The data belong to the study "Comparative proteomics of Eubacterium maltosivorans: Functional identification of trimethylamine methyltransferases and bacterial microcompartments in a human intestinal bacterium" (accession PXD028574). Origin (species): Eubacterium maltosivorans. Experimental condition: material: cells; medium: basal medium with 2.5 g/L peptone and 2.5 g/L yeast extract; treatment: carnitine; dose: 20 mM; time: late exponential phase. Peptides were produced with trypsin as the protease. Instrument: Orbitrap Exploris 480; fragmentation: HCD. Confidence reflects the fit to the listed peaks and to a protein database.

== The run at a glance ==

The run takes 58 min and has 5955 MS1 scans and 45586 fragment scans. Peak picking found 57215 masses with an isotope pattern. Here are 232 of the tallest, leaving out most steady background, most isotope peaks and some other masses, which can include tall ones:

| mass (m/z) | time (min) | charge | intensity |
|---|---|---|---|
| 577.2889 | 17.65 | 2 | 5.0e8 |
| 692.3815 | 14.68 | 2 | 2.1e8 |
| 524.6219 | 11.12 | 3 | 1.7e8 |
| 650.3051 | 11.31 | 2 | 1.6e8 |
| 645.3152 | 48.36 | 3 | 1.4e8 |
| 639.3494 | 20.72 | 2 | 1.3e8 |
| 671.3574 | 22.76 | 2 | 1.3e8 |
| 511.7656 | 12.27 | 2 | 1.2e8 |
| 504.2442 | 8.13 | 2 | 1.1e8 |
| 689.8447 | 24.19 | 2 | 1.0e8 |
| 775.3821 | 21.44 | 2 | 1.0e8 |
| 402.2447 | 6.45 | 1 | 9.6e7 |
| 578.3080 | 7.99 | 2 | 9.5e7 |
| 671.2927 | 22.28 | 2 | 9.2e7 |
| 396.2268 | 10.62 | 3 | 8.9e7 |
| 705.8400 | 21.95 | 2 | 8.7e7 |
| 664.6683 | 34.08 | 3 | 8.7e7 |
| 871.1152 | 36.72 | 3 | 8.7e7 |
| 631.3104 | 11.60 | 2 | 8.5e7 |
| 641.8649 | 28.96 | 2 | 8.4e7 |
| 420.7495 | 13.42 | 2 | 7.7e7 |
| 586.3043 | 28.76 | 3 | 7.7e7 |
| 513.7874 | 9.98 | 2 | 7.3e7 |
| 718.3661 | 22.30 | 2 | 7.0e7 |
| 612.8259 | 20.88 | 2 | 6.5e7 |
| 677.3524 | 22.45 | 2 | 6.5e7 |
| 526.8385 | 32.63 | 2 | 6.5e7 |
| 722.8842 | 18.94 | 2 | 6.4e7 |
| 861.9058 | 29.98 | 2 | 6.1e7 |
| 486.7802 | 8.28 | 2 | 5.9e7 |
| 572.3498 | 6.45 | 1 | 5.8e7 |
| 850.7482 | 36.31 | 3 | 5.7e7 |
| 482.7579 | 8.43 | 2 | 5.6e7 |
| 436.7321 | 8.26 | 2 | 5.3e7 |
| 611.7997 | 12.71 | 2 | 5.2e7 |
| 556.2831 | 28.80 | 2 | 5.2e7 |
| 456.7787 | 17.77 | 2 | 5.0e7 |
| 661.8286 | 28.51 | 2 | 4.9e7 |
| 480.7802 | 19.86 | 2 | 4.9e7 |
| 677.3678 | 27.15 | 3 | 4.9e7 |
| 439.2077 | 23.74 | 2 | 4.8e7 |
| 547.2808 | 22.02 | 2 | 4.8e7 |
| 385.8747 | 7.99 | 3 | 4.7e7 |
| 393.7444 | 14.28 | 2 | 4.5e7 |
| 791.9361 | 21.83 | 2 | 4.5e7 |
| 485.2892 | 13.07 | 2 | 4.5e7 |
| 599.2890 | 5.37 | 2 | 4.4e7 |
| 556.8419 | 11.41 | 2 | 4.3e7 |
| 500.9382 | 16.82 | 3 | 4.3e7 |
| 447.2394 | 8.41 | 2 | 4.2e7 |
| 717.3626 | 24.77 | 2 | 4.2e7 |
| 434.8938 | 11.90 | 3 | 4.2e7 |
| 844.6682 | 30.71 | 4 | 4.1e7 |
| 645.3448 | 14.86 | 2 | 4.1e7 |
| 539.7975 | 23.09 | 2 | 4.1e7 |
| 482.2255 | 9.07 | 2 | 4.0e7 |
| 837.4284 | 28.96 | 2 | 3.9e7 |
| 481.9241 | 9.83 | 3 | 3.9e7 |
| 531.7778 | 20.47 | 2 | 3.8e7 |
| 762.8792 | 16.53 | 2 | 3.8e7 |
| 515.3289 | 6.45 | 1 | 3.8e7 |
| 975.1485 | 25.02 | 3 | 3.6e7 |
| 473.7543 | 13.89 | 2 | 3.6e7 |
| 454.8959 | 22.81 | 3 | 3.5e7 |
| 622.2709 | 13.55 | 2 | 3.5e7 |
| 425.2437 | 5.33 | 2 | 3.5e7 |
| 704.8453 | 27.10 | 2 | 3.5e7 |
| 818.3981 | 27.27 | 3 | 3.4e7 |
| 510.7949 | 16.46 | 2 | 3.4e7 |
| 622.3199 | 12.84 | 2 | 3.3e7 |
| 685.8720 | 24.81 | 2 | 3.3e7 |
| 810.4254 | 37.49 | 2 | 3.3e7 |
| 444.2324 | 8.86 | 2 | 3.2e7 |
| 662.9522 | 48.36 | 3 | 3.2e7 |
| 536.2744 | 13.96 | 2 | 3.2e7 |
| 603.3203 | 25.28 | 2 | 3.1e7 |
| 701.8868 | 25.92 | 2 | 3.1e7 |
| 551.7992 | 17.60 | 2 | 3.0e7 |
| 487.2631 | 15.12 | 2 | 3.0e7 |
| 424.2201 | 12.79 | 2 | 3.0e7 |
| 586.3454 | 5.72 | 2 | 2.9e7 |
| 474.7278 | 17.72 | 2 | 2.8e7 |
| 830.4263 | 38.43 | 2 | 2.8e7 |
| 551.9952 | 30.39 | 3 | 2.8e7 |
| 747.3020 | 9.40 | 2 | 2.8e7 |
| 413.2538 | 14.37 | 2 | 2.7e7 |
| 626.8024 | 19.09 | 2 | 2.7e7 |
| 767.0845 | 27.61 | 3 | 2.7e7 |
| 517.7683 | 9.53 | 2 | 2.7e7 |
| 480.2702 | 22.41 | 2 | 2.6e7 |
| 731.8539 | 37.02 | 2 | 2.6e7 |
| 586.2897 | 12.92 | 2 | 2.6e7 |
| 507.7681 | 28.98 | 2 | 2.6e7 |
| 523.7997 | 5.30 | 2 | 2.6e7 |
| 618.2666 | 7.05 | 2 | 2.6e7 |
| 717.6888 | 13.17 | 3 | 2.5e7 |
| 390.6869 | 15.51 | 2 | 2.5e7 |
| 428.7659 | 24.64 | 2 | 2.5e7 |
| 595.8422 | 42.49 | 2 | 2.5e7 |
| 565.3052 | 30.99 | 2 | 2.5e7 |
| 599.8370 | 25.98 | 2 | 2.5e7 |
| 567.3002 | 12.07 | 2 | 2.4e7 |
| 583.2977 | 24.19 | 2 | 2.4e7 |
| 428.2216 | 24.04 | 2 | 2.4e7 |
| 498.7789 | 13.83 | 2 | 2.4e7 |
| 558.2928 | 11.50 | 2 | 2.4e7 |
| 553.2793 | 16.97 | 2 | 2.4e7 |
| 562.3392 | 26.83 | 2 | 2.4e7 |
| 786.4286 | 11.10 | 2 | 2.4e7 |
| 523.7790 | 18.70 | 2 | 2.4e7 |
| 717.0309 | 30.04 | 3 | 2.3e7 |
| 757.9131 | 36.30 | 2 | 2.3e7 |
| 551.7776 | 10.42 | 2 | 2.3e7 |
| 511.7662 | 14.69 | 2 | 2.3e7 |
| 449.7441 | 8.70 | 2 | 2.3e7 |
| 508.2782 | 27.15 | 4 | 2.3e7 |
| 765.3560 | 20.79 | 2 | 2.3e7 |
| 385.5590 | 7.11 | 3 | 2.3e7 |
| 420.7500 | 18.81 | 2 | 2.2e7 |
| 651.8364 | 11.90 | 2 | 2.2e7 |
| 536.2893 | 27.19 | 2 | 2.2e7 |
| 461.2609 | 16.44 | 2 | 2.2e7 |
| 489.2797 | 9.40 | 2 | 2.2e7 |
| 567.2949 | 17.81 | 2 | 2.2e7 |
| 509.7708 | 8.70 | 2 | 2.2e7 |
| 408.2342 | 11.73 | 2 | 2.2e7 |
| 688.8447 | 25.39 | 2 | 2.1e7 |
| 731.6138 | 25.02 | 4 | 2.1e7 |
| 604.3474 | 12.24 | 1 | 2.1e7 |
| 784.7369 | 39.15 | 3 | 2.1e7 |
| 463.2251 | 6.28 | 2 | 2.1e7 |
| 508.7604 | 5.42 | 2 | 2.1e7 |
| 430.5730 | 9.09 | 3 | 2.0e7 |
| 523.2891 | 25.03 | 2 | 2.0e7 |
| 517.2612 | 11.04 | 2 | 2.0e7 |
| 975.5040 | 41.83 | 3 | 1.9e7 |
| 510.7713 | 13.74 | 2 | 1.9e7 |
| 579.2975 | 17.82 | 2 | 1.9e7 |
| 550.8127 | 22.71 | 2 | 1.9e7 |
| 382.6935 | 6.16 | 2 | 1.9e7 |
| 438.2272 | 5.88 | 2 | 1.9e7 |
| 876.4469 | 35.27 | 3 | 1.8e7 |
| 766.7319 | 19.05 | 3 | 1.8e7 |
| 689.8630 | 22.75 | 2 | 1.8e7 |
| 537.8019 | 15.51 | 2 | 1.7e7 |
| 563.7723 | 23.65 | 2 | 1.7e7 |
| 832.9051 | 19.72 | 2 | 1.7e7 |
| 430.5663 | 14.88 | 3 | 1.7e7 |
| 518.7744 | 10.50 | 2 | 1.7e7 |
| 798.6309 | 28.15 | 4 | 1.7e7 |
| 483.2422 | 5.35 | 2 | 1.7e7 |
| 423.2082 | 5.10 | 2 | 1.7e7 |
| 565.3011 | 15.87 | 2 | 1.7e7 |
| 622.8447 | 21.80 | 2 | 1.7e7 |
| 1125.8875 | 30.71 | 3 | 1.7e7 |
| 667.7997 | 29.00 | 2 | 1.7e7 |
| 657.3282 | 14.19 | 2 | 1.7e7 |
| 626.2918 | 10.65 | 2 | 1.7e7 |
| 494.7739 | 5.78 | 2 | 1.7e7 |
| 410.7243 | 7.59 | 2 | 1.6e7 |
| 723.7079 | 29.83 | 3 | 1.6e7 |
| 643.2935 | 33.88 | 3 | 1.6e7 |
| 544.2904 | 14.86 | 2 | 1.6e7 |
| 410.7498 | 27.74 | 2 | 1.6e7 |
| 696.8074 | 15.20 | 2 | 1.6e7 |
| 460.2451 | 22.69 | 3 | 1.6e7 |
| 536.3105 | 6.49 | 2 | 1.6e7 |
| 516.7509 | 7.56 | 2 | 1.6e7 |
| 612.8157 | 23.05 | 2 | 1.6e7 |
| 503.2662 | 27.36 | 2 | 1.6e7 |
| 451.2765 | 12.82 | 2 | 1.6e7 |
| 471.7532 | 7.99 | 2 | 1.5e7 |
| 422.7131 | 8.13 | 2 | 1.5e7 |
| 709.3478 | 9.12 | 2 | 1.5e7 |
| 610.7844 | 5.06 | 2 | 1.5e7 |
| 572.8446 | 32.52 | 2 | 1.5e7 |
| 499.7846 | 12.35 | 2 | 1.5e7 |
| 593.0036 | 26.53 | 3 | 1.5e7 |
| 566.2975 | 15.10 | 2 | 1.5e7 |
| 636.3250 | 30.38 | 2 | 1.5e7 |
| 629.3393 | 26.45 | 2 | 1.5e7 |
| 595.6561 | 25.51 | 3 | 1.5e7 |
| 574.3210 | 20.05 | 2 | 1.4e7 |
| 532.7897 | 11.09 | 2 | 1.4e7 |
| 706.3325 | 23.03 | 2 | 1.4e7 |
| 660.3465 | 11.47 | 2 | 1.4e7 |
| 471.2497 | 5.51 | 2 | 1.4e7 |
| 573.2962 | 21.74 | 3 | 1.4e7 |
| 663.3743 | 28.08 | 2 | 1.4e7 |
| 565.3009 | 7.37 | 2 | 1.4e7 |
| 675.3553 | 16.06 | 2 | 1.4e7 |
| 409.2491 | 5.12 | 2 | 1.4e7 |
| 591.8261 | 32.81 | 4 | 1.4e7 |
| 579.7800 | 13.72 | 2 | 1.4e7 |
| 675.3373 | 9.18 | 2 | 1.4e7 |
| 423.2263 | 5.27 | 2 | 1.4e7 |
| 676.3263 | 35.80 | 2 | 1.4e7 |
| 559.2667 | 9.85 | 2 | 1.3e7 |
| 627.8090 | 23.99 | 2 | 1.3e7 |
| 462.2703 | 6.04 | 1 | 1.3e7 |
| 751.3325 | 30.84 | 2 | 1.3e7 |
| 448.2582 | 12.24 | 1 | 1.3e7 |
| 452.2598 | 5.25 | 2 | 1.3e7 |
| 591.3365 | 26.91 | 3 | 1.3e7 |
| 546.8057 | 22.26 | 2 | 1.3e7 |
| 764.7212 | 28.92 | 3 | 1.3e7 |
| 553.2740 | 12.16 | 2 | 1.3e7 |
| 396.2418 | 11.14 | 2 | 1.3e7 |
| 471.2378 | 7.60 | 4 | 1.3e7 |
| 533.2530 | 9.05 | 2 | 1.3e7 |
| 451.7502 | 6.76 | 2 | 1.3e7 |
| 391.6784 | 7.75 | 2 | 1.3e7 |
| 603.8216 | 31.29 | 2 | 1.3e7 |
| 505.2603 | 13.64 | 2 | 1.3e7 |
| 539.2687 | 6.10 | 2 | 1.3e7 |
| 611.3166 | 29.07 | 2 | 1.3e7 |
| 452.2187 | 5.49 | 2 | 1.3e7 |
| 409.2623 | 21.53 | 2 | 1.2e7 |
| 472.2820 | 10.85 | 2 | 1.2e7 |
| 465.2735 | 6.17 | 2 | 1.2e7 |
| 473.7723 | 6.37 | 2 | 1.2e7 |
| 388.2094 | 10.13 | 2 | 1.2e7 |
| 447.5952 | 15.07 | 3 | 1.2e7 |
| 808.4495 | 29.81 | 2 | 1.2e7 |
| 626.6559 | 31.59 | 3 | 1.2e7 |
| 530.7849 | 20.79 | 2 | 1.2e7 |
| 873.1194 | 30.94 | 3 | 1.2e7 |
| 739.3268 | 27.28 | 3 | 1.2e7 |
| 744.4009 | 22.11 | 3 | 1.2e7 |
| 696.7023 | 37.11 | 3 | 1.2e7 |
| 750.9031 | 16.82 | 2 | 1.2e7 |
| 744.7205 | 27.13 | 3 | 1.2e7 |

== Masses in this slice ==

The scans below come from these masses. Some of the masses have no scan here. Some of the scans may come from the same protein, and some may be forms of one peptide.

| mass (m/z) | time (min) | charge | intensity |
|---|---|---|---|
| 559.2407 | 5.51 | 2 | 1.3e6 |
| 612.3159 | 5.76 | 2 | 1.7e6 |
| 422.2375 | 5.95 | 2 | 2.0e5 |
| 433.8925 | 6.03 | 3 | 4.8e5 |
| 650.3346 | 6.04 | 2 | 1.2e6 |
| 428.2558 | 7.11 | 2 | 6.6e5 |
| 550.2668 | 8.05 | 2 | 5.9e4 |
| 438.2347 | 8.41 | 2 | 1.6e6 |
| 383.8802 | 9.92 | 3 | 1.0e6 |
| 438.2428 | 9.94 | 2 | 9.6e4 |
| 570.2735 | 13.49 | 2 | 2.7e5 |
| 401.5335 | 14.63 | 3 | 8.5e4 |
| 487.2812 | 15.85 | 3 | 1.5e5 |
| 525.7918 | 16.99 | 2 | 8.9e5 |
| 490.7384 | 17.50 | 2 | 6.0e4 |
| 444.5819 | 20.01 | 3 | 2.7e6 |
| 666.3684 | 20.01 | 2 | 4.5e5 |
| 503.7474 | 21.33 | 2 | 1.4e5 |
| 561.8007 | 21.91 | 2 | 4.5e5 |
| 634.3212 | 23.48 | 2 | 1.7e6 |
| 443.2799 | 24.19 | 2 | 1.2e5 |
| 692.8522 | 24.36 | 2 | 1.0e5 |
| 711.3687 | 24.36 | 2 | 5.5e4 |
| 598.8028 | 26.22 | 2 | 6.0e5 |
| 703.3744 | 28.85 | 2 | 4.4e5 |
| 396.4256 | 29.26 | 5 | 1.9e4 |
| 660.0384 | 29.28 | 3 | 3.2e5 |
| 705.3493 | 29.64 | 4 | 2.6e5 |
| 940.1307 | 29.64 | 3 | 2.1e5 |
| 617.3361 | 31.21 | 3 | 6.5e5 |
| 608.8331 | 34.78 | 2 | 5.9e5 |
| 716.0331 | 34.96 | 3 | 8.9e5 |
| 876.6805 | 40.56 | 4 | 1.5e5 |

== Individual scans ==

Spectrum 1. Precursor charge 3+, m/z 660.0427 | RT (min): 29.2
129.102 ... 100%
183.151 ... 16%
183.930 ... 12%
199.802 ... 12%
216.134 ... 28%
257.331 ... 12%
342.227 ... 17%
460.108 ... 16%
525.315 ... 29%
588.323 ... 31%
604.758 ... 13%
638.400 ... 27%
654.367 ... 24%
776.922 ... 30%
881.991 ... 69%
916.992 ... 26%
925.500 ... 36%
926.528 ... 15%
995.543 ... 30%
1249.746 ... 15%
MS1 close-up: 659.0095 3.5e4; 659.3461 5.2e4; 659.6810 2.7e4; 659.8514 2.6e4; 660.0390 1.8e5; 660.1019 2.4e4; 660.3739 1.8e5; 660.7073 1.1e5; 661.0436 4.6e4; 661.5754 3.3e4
Hits: {"KSPISDNKIEEVIGHAIK": "high"}
From: Nitroreductase (CPZ25_017630, A0A4P9CBU8)
Peaks accounted for: 129.102 [y1-H2O], 881.991 [y16^2], 925.500 [y17^2], 995.543 [y9], 776.922 [y14^2], 525.315 [y5], 216.134 [b2], 638.400 [y6], 916.992 [y17-NH3^2], 654.367 [parent-NH3^3]

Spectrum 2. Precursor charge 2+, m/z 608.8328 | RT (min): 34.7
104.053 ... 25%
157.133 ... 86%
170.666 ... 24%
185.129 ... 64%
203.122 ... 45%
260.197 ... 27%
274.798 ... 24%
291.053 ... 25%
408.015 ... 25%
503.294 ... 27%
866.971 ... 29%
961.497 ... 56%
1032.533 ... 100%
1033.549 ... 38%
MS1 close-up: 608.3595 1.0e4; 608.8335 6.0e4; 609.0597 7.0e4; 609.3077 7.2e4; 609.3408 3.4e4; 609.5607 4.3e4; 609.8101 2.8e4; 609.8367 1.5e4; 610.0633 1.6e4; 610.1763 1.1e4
Hits: {"AIADELTGWIK": "high"}
From: Homocysteine biosynthesis enzyme sulfur-incorporation domain-containing protein (CPZ25_018535, A0A4P9CE27)
Peaks accounted for: 1032.533 [y9], 157.133 [a2], 185.129 [b2], 961.497 [y8], 503.294 [y4], 260.197 [y2]

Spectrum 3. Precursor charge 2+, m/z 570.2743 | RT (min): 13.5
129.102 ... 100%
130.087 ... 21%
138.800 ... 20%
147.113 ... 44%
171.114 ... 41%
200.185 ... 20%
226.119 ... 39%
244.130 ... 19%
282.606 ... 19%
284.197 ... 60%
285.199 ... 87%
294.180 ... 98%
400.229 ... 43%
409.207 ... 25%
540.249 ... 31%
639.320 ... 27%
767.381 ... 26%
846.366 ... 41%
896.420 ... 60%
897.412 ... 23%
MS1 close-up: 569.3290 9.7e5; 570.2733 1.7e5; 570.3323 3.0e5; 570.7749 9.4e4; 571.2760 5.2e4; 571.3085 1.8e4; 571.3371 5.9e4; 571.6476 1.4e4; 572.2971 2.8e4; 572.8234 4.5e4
Hits: {"DKEQVMDFK": "very high"}
From: DegV family protein (CPZ25_000415, A0A4P9C3F9)
Peaks accounted for: 129.102 [y1-H2O], 294.180 [y2], 896.420 [y7], 147.113 [y1], 846.366 [b7], 226.119 [b2-H2O], 540.249 [y4], 639.320 [y5], 767.381 [y6], 409.207 [y3], 130.087 [y1-NH3], 244.130 [b2]

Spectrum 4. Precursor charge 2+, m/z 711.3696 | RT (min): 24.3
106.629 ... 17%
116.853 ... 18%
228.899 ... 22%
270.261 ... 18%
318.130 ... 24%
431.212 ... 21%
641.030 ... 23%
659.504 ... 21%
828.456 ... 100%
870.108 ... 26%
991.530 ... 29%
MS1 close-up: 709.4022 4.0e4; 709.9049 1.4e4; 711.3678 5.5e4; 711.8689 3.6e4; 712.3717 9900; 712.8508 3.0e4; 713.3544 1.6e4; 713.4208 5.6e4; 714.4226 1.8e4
Hits: {"DTTIYPGVITEGR": "high"}
From: Bifunctional protein GlmU (glmU, A0A4P9C7J8)
Peaks accounted for: 828.456 [y8], 991.530 [y9], 318.130 [b3], 431.212 [b4]

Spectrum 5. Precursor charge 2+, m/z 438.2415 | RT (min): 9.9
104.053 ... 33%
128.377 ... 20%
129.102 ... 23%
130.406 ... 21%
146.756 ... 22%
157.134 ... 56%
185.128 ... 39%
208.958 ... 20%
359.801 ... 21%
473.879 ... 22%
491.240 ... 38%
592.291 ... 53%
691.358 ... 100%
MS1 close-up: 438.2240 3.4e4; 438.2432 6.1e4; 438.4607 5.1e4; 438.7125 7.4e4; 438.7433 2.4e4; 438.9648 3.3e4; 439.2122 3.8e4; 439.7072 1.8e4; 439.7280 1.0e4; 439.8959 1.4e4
Hits: {"AIVTGGMAR": "high"}
From: Radical SAM protein (CPZ25_008720, A0A4P9C7H6)
Peaks accounted for: 691.358 [y7], 157.134 [a2], 592.291 [y6], 185.128 [b2], 491.240 [y5], 104.053 [imm M]

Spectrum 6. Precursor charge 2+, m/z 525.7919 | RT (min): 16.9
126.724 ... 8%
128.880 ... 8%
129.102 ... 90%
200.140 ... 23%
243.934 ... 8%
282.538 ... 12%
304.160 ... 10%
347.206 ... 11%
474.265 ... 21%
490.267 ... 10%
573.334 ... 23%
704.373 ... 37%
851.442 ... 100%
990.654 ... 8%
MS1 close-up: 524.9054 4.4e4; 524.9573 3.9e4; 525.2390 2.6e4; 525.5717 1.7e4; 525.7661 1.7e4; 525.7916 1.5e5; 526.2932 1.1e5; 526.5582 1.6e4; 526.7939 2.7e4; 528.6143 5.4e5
Hits: {"AKFMVIGER": "very high"}
From: Carbon monoxide dehydrogenase (CPZ25_018700, A0A4P9CCA5)
Peaks accounted for: 851.442 [y7], 704.373 [y6], 200.140 [b2], 573.334 [y5], 474.265 [y4], 347.206 [b3], 490.267 [y8^2], 304.160 [y2]

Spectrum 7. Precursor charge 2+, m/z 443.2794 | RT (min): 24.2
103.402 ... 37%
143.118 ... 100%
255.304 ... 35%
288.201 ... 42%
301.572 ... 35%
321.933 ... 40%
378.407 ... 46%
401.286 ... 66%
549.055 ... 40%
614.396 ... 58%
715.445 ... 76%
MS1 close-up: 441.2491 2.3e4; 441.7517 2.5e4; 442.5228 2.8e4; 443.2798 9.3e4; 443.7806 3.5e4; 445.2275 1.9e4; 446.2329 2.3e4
Hits: {"GLTNVLLR": "very high"}
From: non-specific protein-tyrosine kinase (CPZ25_007810, A0A4V1GLW8)
Peaks accounted for: 143.118 [a2], 715.445 [y6], 401.286 [y3], 614.396 [y5], 288.201 [y2]

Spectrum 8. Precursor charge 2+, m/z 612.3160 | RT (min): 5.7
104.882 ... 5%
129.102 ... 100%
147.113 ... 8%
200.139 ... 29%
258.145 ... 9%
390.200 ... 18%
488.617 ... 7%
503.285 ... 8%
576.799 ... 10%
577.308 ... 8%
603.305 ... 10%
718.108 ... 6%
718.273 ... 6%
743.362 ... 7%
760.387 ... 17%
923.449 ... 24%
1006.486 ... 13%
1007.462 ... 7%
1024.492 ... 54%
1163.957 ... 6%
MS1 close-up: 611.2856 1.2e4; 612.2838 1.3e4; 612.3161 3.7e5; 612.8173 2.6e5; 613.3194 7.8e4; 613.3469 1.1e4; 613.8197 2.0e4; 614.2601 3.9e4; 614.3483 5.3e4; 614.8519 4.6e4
Hits: {"AKTYQEINEK": "very high"}
From: Homocysteine biosynthesis enzyme sulfur-incorporation domain-containing protein (CPZ25_018535, A0A4P9CE27)
Peaks accounted for: 129.102 [y1-H2O], 1024.492 [y8], 200.139 [b2], 923.449 [y7], 390.200 [y3], 760.387 [y6], 1006.486 [y8-H2O], 576.799 [y9^2], 603.305 [parent-H2O^2], 258.145 [y2-H2O], 503.285 [y4], 147.113 [y1], 1007.462 [y8-NH3], 743.362 [y6-NH3]

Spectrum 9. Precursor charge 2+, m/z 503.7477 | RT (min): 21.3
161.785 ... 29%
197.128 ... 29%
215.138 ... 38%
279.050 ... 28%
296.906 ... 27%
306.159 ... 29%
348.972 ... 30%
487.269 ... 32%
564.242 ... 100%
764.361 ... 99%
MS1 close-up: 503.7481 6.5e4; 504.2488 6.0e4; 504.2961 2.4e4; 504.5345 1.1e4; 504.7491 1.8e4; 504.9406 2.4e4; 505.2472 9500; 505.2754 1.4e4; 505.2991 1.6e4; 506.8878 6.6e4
Hits: {"ELSLEEMR": "high"}
From: U32 family peptidase (CPZ25_008900, A0A4P9C7M6)
Peaks accounted for: 564.242 [y4], 764.361 [y6], 215.138 [a2], 306.159 [y2]

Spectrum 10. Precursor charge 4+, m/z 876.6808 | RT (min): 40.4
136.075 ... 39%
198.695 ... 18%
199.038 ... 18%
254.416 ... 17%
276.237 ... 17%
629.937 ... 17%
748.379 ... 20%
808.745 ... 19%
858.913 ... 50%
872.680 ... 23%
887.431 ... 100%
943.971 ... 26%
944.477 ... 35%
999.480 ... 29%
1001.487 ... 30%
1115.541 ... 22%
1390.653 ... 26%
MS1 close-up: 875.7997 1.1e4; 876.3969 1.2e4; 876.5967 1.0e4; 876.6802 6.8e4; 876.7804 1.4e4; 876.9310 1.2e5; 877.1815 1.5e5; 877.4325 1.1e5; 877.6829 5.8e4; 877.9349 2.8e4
Hits: {"AKEQLDAGADYLDLNIGPAEKDGEELMQWGVK": "low"}
From: Carbon monoxide dehydrogenase (CPZ25_018700, A0A4P9CCA5), if the peptide is right
Peaks accounted for: 887.431 [y16^2], 858.913 [y15^2], 136.075 [imm Y], 944.477 [y17^2 M+1], 999.480 [b10], 1390.653 [b13], 943.971 [y17^2], 748.379 [y6]

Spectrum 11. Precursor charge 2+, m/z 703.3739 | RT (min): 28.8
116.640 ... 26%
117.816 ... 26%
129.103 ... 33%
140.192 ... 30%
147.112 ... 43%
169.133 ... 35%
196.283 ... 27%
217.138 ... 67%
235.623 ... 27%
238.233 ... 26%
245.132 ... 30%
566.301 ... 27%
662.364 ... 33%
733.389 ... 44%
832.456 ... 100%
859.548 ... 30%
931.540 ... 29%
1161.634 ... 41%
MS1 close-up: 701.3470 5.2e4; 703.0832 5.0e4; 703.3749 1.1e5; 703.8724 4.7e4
Hits: {"LMETVVAC[+71.0371]DIIK": "moderate"}
From: Carbon monoxide dehydrogenase (CPZ25_018700, A0A4P9CCA5), if the peptide is right
Peaks accounted for: 832.456 [y7], 217.138 [a2], 733.389 [y6], 147.112 [y1], 1161.634 [y10], 662.364 [y5], 129.103 [y1-H2O], 245.132 [b2], 931.540 [y8]

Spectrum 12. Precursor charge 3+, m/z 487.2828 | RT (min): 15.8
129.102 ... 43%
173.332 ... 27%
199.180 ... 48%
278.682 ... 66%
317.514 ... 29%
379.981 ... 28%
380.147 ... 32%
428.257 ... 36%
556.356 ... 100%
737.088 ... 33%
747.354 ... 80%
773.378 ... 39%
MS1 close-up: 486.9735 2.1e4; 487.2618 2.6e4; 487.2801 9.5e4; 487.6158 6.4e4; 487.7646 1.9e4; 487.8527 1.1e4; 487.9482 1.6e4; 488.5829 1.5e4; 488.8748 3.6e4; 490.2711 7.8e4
Hits: {"ELAYKGEIPGVRK": "low"}
From: Small ribosomal subunit protein uS14 (rpsZ, A0A4V1GM17), if the peptide is right
Peaks accounted for: 556.356 [y5], 278.682 [y5^2], 129.102 [y1-H2O], 773.378 [b7-H2O], 428.257 [y8^2]

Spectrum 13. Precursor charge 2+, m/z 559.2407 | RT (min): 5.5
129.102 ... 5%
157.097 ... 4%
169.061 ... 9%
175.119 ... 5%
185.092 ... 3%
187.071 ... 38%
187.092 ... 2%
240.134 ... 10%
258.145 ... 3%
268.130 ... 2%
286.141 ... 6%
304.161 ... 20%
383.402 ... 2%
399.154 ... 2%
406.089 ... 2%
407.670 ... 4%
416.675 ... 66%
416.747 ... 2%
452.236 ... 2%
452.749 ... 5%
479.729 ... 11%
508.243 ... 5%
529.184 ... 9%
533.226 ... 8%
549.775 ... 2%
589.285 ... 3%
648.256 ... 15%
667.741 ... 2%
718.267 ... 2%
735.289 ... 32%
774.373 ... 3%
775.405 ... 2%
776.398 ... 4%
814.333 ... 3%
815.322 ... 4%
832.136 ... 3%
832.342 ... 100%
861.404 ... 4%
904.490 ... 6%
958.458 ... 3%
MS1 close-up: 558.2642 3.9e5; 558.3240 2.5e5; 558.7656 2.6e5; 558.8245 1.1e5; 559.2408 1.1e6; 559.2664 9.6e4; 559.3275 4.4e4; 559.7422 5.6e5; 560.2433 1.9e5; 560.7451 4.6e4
Hits: {"EGVPSDNDER": "very high"}
From: Carbon monoxide dehydrogenase (CPZ25_018700, A0A4P9CCA5)
Peaks accounted for: 832.342 [y7], 416.675 [y7^2], 187.071 [b2], 735.289 [y6], 304.161 [y2], 648.256 [y5], 169.061 [b2-H2O], 529.184 [int. PSDND], 533.226 [y4], 286.141 [b3], 129.102 [int. GV-CO], 175.119 [y1], 157.097 [int. GV], 407.670 [y7-H2O^2], 815.322 [y7-NH3], 258.145 [a3], 185.092 [int. PS], 718.267 [y6-NH3], 268.130 [b3-H2O]

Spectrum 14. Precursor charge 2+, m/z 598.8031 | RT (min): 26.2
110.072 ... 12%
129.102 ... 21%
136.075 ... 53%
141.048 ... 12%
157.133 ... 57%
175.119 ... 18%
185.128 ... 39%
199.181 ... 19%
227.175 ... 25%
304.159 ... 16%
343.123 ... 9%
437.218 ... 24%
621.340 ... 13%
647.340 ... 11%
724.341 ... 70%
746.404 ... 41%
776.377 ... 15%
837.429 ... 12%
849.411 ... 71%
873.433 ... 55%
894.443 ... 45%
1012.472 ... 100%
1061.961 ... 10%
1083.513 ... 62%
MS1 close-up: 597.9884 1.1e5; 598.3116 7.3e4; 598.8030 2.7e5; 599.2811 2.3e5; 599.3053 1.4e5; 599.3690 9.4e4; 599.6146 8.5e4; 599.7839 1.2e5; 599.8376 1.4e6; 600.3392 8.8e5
Hits: {"IAYCSELLER": "very high"}
From: Carbon monoxide dehydrogenase (CPZ25_018700, A0A4P9CCA5)
Peaks accounted for: 1012.472 [y8], 849.411 [y7], 1083.513 [y9], 157.133 [a2], 136.075 [imm Y], 746.404 [y6], 185.128 [b2], 227.175 [int. LL], 199.181 [int. LL-CO], 175.119 [y1], 304.159 [y2]

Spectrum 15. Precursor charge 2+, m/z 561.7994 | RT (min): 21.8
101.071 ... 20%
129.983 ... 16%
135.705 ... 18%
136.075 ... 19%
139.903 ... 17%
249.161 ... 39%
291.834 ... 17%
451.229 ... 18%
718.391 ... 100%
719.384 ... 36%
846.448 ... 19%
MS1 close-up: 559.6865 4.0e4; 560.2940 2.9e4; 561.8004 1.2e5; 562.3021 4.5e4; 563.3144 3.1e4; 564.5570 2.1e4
Hits: {"YIQPAVFER": "high"}
From: Homocysteine biosynthesis enzyme sulfur-incorporation domain-containing protein (CPZ25_018535, A0A4P9CE27)
Peaks accounted for: 718.391 [y6], 249.161 [a2], 101.071 [imm Q], 136.075 [imm Y], 846.448 [y7], 451.229 [y3]

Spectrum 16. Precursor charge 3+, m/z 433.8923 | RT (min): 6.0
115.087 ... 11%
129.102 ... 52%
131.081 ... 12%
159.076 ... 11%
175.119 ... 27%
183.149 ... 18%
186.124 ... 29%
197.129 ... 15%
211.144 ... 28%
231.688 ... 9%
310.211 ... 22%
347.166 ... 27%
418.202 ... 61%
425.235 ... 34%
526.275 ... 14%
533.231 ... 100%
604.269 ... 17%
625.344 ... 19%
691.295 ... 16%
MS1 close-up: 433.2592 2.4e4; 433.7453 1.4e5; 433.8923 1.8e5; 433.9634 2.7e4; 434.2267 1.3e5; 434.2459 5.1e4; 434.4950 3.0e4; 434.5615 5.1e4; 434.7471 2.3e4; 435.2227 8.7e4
Hits: {"GKPLVNSADAGDR": "very high"}
From: Carbon monoxide dehydrogenase (CPZ25_018700, A0A4P9CCA5)
Peaks accounted for: 533.231 [y5], 418.202 [y4], 186.124 [b2], 211.144 [int. PL], 175.119 [y1], 347.166 [y3], 310.211 [int. PLV], 183.149 [int. PL-CO], 604.269 [y6], 691.295 [y7], 131.081 [int. SA-CO], 159.076 [int. SA]

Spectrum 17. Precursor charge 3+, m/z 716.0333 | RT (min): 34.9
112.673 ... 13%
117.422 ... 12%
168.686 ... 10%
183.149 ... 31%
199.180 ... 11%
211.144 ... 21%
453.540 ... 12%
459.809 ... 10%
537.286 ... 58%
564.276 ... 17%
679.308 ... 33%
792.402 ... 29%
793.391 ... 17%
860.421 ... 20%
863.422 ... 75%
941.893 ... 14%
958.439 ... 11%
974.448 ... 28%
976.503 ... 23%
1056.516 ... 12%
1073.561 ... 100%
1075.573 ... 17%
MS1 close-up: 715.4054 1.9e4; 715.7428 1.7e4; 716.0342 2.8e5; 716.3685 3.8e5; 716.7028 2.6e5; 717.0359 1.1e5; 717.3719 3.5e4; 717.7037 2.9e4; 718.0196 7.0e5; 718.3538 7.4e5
Hits: {"LLQENFDNVPLALDTANMK": "high"}
From: Carbon monoxide dehydrogenase (CPZ25_018700, A0A4P9CCA5)
Peaks accounted for: 1073.561 [y10], 863.422 [y8], 537.286 [y10^2], 679.308 [y6], 183.149 [int. PL-CO], 792.402 [y7], 974.448 [b8], 976.503 [y9], 211.144 [int. PL], 860.421 [b7], 564.276 [y5], 1056.516 [b9-NH3], 199.180 [a2]

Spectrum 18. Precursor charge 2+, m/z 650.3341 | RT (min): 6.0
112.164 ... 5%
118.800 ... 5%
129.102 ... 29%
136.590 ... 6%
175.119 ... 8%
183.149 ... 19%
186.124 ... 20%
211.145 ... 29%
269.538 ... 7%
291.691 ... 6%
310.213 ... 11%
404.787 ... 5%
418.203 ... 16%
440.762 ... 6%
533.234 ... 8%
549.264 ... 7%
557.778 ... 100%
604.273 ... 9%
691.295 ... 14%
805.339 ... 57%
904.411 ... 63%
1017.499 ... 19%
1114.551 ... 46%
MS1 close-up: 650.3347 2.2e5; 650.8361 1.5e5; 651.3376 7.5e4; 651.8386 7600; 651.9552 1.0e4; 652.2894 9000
Same neutral mass as scan 16, at another charge and at about the same time. Recurring here: that scan's b2, y1, y4, y5, y6 and y7.
Hits: {"GKPLVNSADAGDR": "very high"}
From: Carbon monoxide dehydrogenase (CPZ25_018700, A0A4P9CCA5)
Peaks accounted for: 557.778 [y11^2], 904.411 [y9], 805.339 [y8], 1114.551 [y11], 211.145 [int. PL], 186.124 [b2], 1017.499 [y10], 183.149 [int. PL-CO], 418.203 [y4], 691.295 [y7], 310.213 [int. PLV], 604.273 [y6], 175.119 [y1], 533.234 [y5], 549.264 [y11-NH3^2]

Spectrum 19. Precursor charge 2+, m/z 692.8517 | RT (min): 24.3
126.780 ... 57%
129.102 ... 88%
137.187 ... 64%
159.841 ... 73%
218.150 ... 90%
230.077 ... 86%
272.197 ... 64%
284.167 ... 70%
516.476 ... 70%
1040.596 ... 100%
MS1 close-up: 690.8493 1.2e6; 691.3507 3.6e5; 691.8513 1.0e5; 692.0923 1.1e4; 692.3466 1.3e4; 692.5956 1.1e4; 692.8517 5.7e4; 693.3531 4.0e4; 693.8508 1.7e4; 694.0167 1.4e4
Hits: {"NDDPQILIEEAK": "high"}
From: Hydroxyacid dehydrogenase (CPZ25_012655, A0A4P9CBC8)
Peaks accounted for: 1040.596 [y9], 218.150 [y2], 129.102 [y1-H2O], 230.077 [b2]

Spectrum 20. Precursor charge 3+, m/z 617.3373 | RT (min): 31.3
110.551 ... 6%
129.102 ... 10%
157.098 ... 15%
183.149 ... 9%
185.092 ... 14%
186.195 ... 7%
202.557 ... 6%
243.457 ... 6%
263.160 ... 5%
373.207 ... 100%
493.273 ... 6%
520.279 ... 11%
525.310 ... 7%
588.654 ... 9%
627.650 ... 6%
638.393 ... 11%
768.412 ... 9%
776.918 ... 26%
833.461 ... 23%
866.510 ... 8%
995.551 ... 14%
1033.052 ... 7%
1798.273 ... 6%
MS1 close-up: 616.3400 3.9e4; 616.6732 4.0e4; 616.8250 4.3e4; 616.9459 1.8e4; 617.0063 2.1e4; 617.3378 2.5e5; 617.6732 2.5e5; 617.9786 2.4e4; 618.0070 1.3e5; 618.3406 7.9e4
Relative to scan 1, the neutral mass is about 128.12 Da lighter. Shared peaks include that scan's y5, y6, y9 and y14^2.
Hits: {"SPISDNKIEEVIGHAIK": "high"}
From: Nitroreductase (CPZ25_017630, A0A4P9CBU8)
Peaks accounted for: 776.918 [y14^2], 833.461 [y15^2], 157.098 [a2], 185.092 [b2], 995.551 [y9], 638.393 [y6], 129.102 [y1-H2O], 768.412 [y14-NH3^2], 866.510 [y8], 525.310 [y5], 263.160 [y5^2]

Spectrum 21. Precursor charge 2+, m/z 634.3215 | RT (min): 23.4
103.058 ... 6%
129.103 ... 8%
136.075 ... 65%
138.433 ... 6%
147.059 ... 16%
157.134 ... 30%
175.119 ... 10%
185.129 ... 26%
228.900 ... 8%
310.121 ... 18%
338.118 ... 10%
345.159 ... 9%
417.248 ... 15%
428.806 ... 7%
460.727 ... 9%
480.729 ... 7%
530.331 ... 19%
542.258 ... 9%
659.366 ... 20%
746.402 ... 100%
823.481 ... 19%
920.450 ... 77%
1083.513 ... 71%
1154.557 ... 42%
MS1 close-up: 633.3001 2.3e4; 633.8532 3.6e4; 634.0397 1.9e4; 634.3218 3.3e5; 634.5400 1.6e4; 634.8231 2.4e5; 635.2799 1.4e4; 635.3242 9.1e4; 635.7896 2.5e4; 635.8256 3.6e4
Compared with scan 14, the neutral mass is about 71.04 Da heavier. Shared peaks include scan 14's b2, y1 and y6. Moved by the same mass: that scan's y7 to 920.450, y8 to 1083.513, y9 to 1154.557.
Hits: {"IAYC[+71.0371]SELLER": "high"}
From: Carbon monoxide dehydrogenase (CPZ25_018700, A0A4P9CCA5)
Peaks accounted for: 746.402 [y6], 920.450 [y7], 1083.513 [y8], 136.075 [imm Y], 1154.557 [y9], 157.134 [a2], 185.129 [b2], 659.366 [y5], 530.331 [y4], 310.121 [int. YC[+71.0371]-CO], 417.248 [y3], 175.119 [y1], 338.118 [int. YC[+71.0371]], 542.258 [y8^2], 460.727 [y7^2]

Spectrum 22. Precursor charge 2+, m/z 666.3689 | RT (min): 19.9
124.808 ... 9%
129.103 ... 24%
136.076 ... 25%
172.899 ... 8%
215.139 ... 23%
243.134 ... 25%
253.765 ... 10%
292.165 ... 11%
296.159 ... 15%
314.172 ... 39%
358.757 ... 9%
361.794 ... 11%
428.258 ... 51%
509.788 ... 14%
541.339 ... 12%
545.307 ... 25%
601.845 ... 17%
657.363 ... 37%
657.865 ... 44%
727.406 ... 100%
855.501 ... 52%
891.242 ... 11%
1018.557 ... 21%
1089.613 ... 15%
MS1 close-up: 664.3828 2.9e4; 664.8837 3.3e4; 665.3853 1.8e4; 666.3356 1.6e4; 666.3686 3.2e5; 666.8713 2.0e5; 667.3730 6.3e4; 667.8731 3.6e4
Hits: {"ELAYKGEIPGVR": "very high"}
From: Small ribosomal subunit protein uS14 (rpsZ, A0A4V1GM17)
Peaks accounted for: 727.406 [y7], 855.501 [y8], 428.258 [y4], 657.865 [parent-NH3^2], 314.172 [b3], 657.363 [parent-H2O^2], 545.307 [y10^2], 136.076 [imm Y], 243.134 [b2], 215.139 [a2], 1018.557 [y9], 601.845 [y11^2], 296.159 [b3-H2O], 1089.613 [y10], 509.788 [y9^2], 541.339 [y5], 292.165 [int. YK]

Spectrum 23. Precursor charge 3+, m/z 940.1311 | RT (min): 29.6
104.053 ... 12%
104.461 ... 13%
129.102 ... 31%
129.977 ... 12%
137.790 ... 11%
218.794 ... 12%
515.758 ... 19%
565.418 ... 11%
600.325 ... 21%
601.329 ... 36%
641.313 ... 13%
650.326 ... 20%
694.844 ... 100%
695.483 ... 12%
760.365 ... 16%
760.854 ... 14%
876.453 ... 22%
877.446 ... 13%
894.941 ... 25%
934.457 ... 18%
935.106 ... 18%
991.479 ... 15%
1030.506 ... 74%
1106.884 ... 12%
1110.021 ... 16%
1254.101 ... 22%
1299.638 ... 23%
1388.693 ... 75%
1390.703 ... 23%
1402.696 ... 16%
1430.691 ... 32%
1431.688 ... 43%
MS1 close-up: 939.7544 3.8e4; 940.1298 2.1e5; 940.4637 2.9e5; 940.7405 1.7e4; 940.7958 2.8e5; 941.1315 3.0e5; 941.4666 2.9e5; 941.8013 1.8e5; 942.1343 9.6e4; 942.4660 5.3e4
Hits: {"LRAQMPFGEPTAMPGDKDFQPLSER": "high"}
From: Nitroreductase (CPZ25_017630, A0A4P9CBU8)
Peaks accounted for: 694.844 [y12^2], 1388.693 [y12], 1030.506 [b9], 1431.688 [b13 M+1], 601.329 [y5], 1430.691 [b13], 894.941 [y16^2], 1299.638 [b12], 876.453 [y7], 600.325 [b5], 650.326 [b12^2], 515.758 [b9^2], 934.457 [parent-NH3^3], 760.365 [y13^2], 1402.696 [a13], 1110.021 [y20^2], 991.479 [y8], 641.313 [b12-H2O^2], 104.053 [imm M]

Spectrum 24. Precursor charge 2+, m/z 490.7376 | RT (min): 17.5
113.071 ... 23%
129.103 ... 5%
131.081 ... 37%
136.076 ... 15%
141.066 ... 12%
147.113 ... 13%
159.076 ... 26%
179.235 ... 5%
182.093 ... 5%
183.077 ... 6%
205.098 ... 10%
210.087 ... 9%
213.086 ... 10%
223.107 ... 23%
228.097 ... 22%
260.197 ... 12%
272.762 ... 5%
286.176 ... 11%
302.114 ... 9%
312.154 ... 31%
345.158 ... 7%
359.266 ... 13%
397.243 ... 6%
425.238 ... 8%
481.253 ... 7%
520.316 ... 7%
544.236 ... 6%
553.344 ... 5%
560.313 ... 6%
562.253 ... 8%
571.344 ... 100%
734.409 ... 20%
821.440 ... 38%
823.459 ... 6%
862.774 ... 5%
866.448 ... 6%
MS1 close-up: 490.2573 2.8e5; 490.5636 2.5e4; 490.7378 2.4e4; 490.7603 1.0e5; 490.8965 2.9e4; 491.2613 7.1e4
Hits: no reliable match

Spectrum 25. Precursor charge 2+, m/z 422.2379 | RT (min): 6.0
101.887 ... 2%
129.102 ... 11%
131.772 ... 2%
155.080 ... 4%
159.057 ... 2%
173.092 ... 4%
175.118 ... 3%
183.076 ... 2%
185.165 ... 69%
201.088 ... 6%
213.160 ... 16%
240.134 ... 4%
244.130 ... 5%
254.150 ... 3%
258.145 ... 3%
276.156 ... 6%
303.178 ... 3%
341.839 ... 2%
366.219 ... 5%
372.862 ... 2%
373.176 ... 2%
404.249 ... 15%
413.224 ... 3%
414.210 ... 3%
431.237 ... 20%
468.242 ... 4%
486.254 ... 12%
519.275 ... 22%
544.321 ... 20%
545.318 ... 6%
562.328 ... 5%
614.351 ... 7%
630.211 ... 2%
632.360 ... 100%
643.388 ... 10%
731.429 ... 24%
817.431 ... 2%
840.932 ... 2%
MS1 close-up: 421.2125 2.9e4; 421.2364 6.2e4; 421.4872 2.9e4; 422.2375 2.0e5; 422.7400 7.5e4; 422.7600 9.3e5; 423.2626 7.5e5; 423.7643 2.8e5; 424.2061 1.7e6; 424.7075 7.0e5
Hits: {"EAVIQQR": "high"}
From: U32 family peptidase (CPZ25_008900, A0A4P9C7M6)
Peaks accounted for: 544.321 [y4], 431.237 [y3], 643.388 [y5], 201.088 [b2], 173.092 [a2], 303.178 [y2], 175.118 [y1], 413.224 [y3-H2O], 414.210 [y3-NH3], 183.076 [b2-H2O]

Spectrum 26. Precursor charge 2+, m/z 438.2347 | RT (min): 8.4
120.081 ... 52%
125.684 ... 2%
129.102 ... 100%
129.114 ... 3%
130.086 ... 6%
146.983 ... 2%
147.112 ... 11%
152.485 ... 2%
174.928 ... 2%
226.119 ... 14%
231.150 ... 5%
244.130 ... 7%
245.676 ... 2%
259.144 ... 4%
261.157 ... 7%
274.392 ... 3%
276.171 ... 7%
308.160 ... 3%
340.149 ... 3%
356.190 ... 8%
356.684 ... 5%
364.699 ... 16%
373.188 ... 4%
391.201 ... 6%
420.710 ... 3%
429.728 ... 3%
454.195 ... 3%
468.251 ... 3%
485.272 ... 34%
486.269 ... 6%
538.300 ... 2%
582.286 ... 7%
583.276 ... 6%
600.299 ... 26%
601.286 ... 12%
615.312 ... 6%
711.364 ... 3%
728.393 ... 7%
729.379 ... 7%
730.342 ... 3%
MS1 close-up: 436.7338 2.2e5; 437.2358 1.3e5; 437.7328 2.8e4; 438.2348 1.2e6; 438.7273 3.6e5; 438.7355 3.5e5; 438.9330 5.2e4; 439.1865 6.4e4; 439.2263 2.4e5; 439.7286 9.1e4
Hits: {"LFEQPNK": "low", "FLEQPNK": "very low"}
From: non-specific protein-tyrosine kinase (CPZ25_007810, A0A4V1GLW8), if the peptide is right
Peaks accounted for (best match): 129.102 [y1-H2O], 120.081 [imm F], 147.112 [y1], 244.130 [y2-NH3], 261.157 [b2], 486.269 [y4], 615.312 [b5], 130.086 [y1-NH3], 308.160 [y5^2], 429.728 [parent-NH3^2]

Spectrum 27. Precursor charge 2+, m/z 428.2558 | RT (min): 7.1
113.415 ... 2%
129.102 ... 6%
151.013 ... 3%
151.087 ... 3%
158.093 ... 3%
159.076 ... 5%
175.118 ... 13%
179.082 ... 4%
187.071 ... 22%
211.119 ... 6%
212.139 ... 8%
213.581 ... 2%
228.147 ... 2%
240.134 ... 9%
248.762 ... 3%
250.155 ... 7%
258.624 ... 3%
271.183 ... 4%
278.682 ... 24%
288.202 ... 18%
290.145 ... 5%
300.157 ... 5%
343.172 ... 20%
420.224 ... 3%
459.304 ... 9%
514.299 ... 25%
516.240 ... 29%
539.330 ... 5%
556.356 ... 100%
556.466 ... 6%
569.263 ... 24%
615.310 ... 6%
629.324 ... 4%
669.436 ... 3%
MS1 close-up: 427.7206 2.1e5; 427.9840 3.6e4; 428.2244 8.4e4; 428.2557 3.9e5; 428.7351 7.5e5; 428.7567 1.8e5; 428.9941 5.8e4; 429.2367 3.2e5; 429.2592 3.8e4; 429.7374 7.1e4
Hits: {"GEIPGVRK": "high"}
From: Small ribosomal subunit protein uS14 (rpsZ, A0A4V1GM17)
Peaks accounted for: 556.356 [y5], 278.682 [y5^2], 187.071 [b2], 459.304 [y4], 129.102 [y1-H2O], 539.330 [y5-NH3], 159.076 [a2], 300.157 [b3], 669.436 [y6]

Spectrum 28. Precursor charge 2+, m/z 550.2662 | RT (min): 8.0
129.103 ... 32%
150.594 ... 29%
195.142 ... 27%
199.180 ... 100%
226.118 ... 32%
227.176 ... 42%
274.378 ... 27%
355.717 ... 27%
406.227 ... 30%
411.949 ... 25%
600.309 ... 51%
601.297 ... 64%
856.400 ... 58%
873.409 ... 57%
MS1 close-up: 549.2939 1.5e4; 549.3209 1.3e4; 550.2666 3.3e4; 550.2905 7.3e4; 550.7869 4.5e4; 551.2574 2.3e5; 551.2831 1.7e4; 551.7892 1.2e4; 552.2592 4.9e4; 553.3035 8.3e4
Hits: {"GSVSAYETSAK": "low"}
From: XRE family transcriptional regulator (CPZ25_005175, A0A4V1GLR9), if the peptide is right
Peaks accounted for: 856.400 [y8], 226.118 [b3-H2O], 129.103 [y1-H2O], 406.227 [y4]

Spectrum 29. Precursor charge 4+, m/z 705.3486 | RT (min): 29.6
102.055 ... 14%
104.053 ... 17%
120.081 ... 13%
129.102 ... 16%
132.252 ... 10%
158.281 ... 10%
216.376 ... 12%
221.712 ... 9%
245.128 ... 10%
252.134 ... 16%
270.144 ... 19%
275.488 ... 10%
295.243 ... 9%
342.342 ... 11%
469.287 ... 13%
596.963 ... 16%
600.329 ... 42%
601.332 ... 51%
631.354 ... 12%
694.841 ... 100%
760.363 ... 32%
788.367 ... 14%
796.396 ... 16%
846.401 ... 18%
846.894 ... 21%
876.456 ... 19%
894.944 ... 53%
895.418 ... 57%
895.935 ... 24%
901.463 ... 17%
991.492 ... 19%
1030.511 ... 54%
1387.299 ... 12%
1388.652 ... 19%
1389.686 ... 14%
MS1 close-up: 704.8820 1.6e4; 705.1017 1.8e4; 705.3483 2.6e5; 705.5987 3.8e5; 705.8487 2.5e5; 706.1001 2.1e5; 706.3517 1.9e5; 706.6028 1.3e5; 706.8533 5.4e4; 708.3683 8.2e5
The same neutral mass as scan 23, in a different charge state and at about the same time. The peaks in common include scan 23's b5, b9, y5, y7, y8, y12^2, y13^2 and y16^2.
Hits: {"LRAQMPFGEPTAMPGDKDFQPLSER": "high"}
From: Nitroreductase (CPZ25_017630, A0A4P9CBU8)
Peaks accounted for: 694.841 [y12^2], 1030.511 [b9], 894.944 [y16^2], 601.332 [y5], 600.329 [b5], 760.363 [y13^2], 270.144 [int. PTA], 876.456 [y7], 991.492 [y8], 846.401 [y15^2], 104.053 [imm M], 901.463 [b8], 596.963 [y16^3], 252.134 [int. PTA-H2O], 102.055 [imm E], 120.081 [imm F], 469.287 [b4], 245.128 [int. PF]

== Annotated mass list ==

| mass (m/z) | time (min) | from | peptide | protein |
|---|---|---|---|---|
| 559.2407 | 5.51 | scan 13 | EGVPSDNDER | Carbon monoxide dehydrogenase (A0A4P9CCA5) |
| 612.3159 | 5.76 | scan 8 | AKTYQEINEK | Homocysteine biosynthesis enzyme sulfur-incorporation domain-containing protein (A0A4P9CE27) |
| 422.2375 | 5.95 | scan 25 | EAVIQQR | U32 family peptidase (A0A4P9C7M6) |
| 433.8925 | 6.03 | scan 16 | GKPLVNSADAGDR | Carbon monoxide dehydrogenase (A0A4P9CCA5) |
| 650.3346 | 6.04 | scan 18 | GKPLVNSADAGDR | Carbon monoxide dehydrogenase (A0A4P9CCA5) |
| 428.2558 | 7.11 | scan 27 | GEIPGVRK | rpsZ |
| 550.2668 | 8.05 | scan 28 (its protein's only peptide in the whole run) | GSVSAYETSAK (uncertain) | XRE family transcriptional regulator (A0A4V1GLR9), if the peptide is right (rests on one peptide) |
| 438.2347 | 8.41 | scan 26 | LFEQPNK (only a guess) | non-specific protein-tyrosine kinase (A0A4V1GLW8), if the peptide is right |
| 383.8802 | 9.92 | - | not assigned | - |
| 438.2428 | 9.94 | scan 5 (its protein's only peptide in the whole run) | AIVTGGMAR | Radical SAM protein (A0A4P9C7H6) (rests on one peptide) |
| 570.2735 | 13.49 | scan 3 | DKEQVMDFK | DegV family protein (A0A4P9C3F9) |
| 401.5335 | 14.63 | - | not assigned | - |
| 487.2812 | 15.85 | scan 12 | ELAYKGEIPGVRK (uncertain) | rpsZ, if the peptide is right |
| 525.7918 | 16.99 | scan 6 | AKFMVIGER | Carbon monoxide dehydrogenase (A0A4P9CCA5) |
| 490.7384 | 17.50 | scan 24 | not assigned | - |
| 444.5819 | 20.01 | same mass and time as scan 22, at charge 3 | ELAYKGEIPGVR | rpsZ |
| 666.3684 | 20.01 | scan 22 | ELAYKGEIPGVR | rpsZ |
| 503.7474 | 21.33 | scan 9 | ELSLEEMR | U32 family peptidase (A0A4P9C7M6) |
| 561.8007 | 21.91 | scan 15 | YIQPAVFER | Homocysteine biosynthesis enzyme sulfur-incorporation domain-containing protein (A0A4P9CE27) |
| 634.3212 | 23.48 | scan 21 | IAYC[+71.0371]SELLER | Carbon monoxide dehydrogenase (A0A4P9CCA5) |
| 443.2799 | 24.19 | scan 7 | GLTNVLLR | non-specific protein-tyrosine kinase (A0A4V1GLW8) |
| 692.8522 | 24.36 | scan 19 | NDDPQILIEEAK | Hydroxyacid dehydrogenase (A0A4P9CBC8) |
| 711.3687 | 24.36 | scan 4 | DTTIYPGVITEGR | glmU |
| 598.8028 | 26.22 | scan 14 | IAYCSELLER | Carbon monoxide dehydrogenase (A0A4P9CCA5) |
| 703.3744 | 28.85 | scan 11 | LMETVVAC[+71.0371]DIIK (uncertain) | Carbon monoxide dehydrogenase (A0A4P9CCA5), if the peptide is right |
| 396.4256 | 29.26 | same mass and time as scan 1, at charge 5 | KSPISDNKIEEVIGHAIK | Nitroreductase (A0A4P9CBU8) |
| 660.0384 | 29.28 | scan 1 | KSPISDNKIEEVIGHAIK | Nitroreductase (A0A4P9CBU8) |
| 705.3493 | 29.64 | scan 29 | LRAQMPFGEPTAMPGDKDFQPLSER | Nitroreductase (A0A4P9CBU8) |
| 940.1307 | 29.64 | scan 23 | LRAQMPFGEPTAMPGDKDFQPLSER | Nitroreductase (A0A4P9CBU8) |
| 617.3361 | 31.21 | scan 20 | SPISDNKIEEVIGHAIK | Nitroreductase (A0A4P9CBU8) |
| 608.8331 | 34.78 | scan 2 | AIADELTGWIK | Homocysteine biosynthesis enzyme sulfur-incorporation domain-containing protein (A0A4P9CE27) |
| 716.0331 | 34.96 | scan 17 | LLQENFDNVPLALDTANMK | Carbon monoxide dehydrogenase (A0A4P9CCA5) |
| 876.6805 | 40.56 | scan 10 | AKEQLDAGADYLDLNIGPAEKDGEELMQWGVK (uncertain) | Carbon monoxide dehydrogenase (A0A4P9CCA5), if the peptide is right |

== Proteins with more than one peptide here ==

- Scans 1, 20, 23 and 29: 3 peptides of Nitroreductase (CPZ25_017630, A0A4P9CBU8). These scans cover residues 21-38 and 170-194 of its 199 residues.
- Scans 2, 8 and 15: 3 peptides of Homocysteine biosynthesis enzyme sulfur-incorporation domain-containing protein (CPZ25_018535, A0A4P9CE27). These scans cover residues 2-11, 259-267 and 346-356 of its 386 residues.
- Scans 6, 13, 14, 16, 17, 18 and 21: 5 peptides of Carbon monoxide dehydrogenase (CPZ25_018700, A0A4P9CCA5). These scans cover residues 2-10, 66-84, 98-110 and 131-150 of its 261 residues. Scans 10 and 11 may belong here too.
- Scans 9 and 25: 2 peptides of U32 family peptidase (CPZ25_008900, A0A4P9C7M6). These scans cover residues 144-151 and 340-346 of its 411 residues.
- Scans 22 and 27: 2 peptides of Small ribosomal subunit protein uS14 (rpsZ, A0A4V1GM17). These scans cover residues 46-58 of its 61 residues. Scan 12 may belong here too.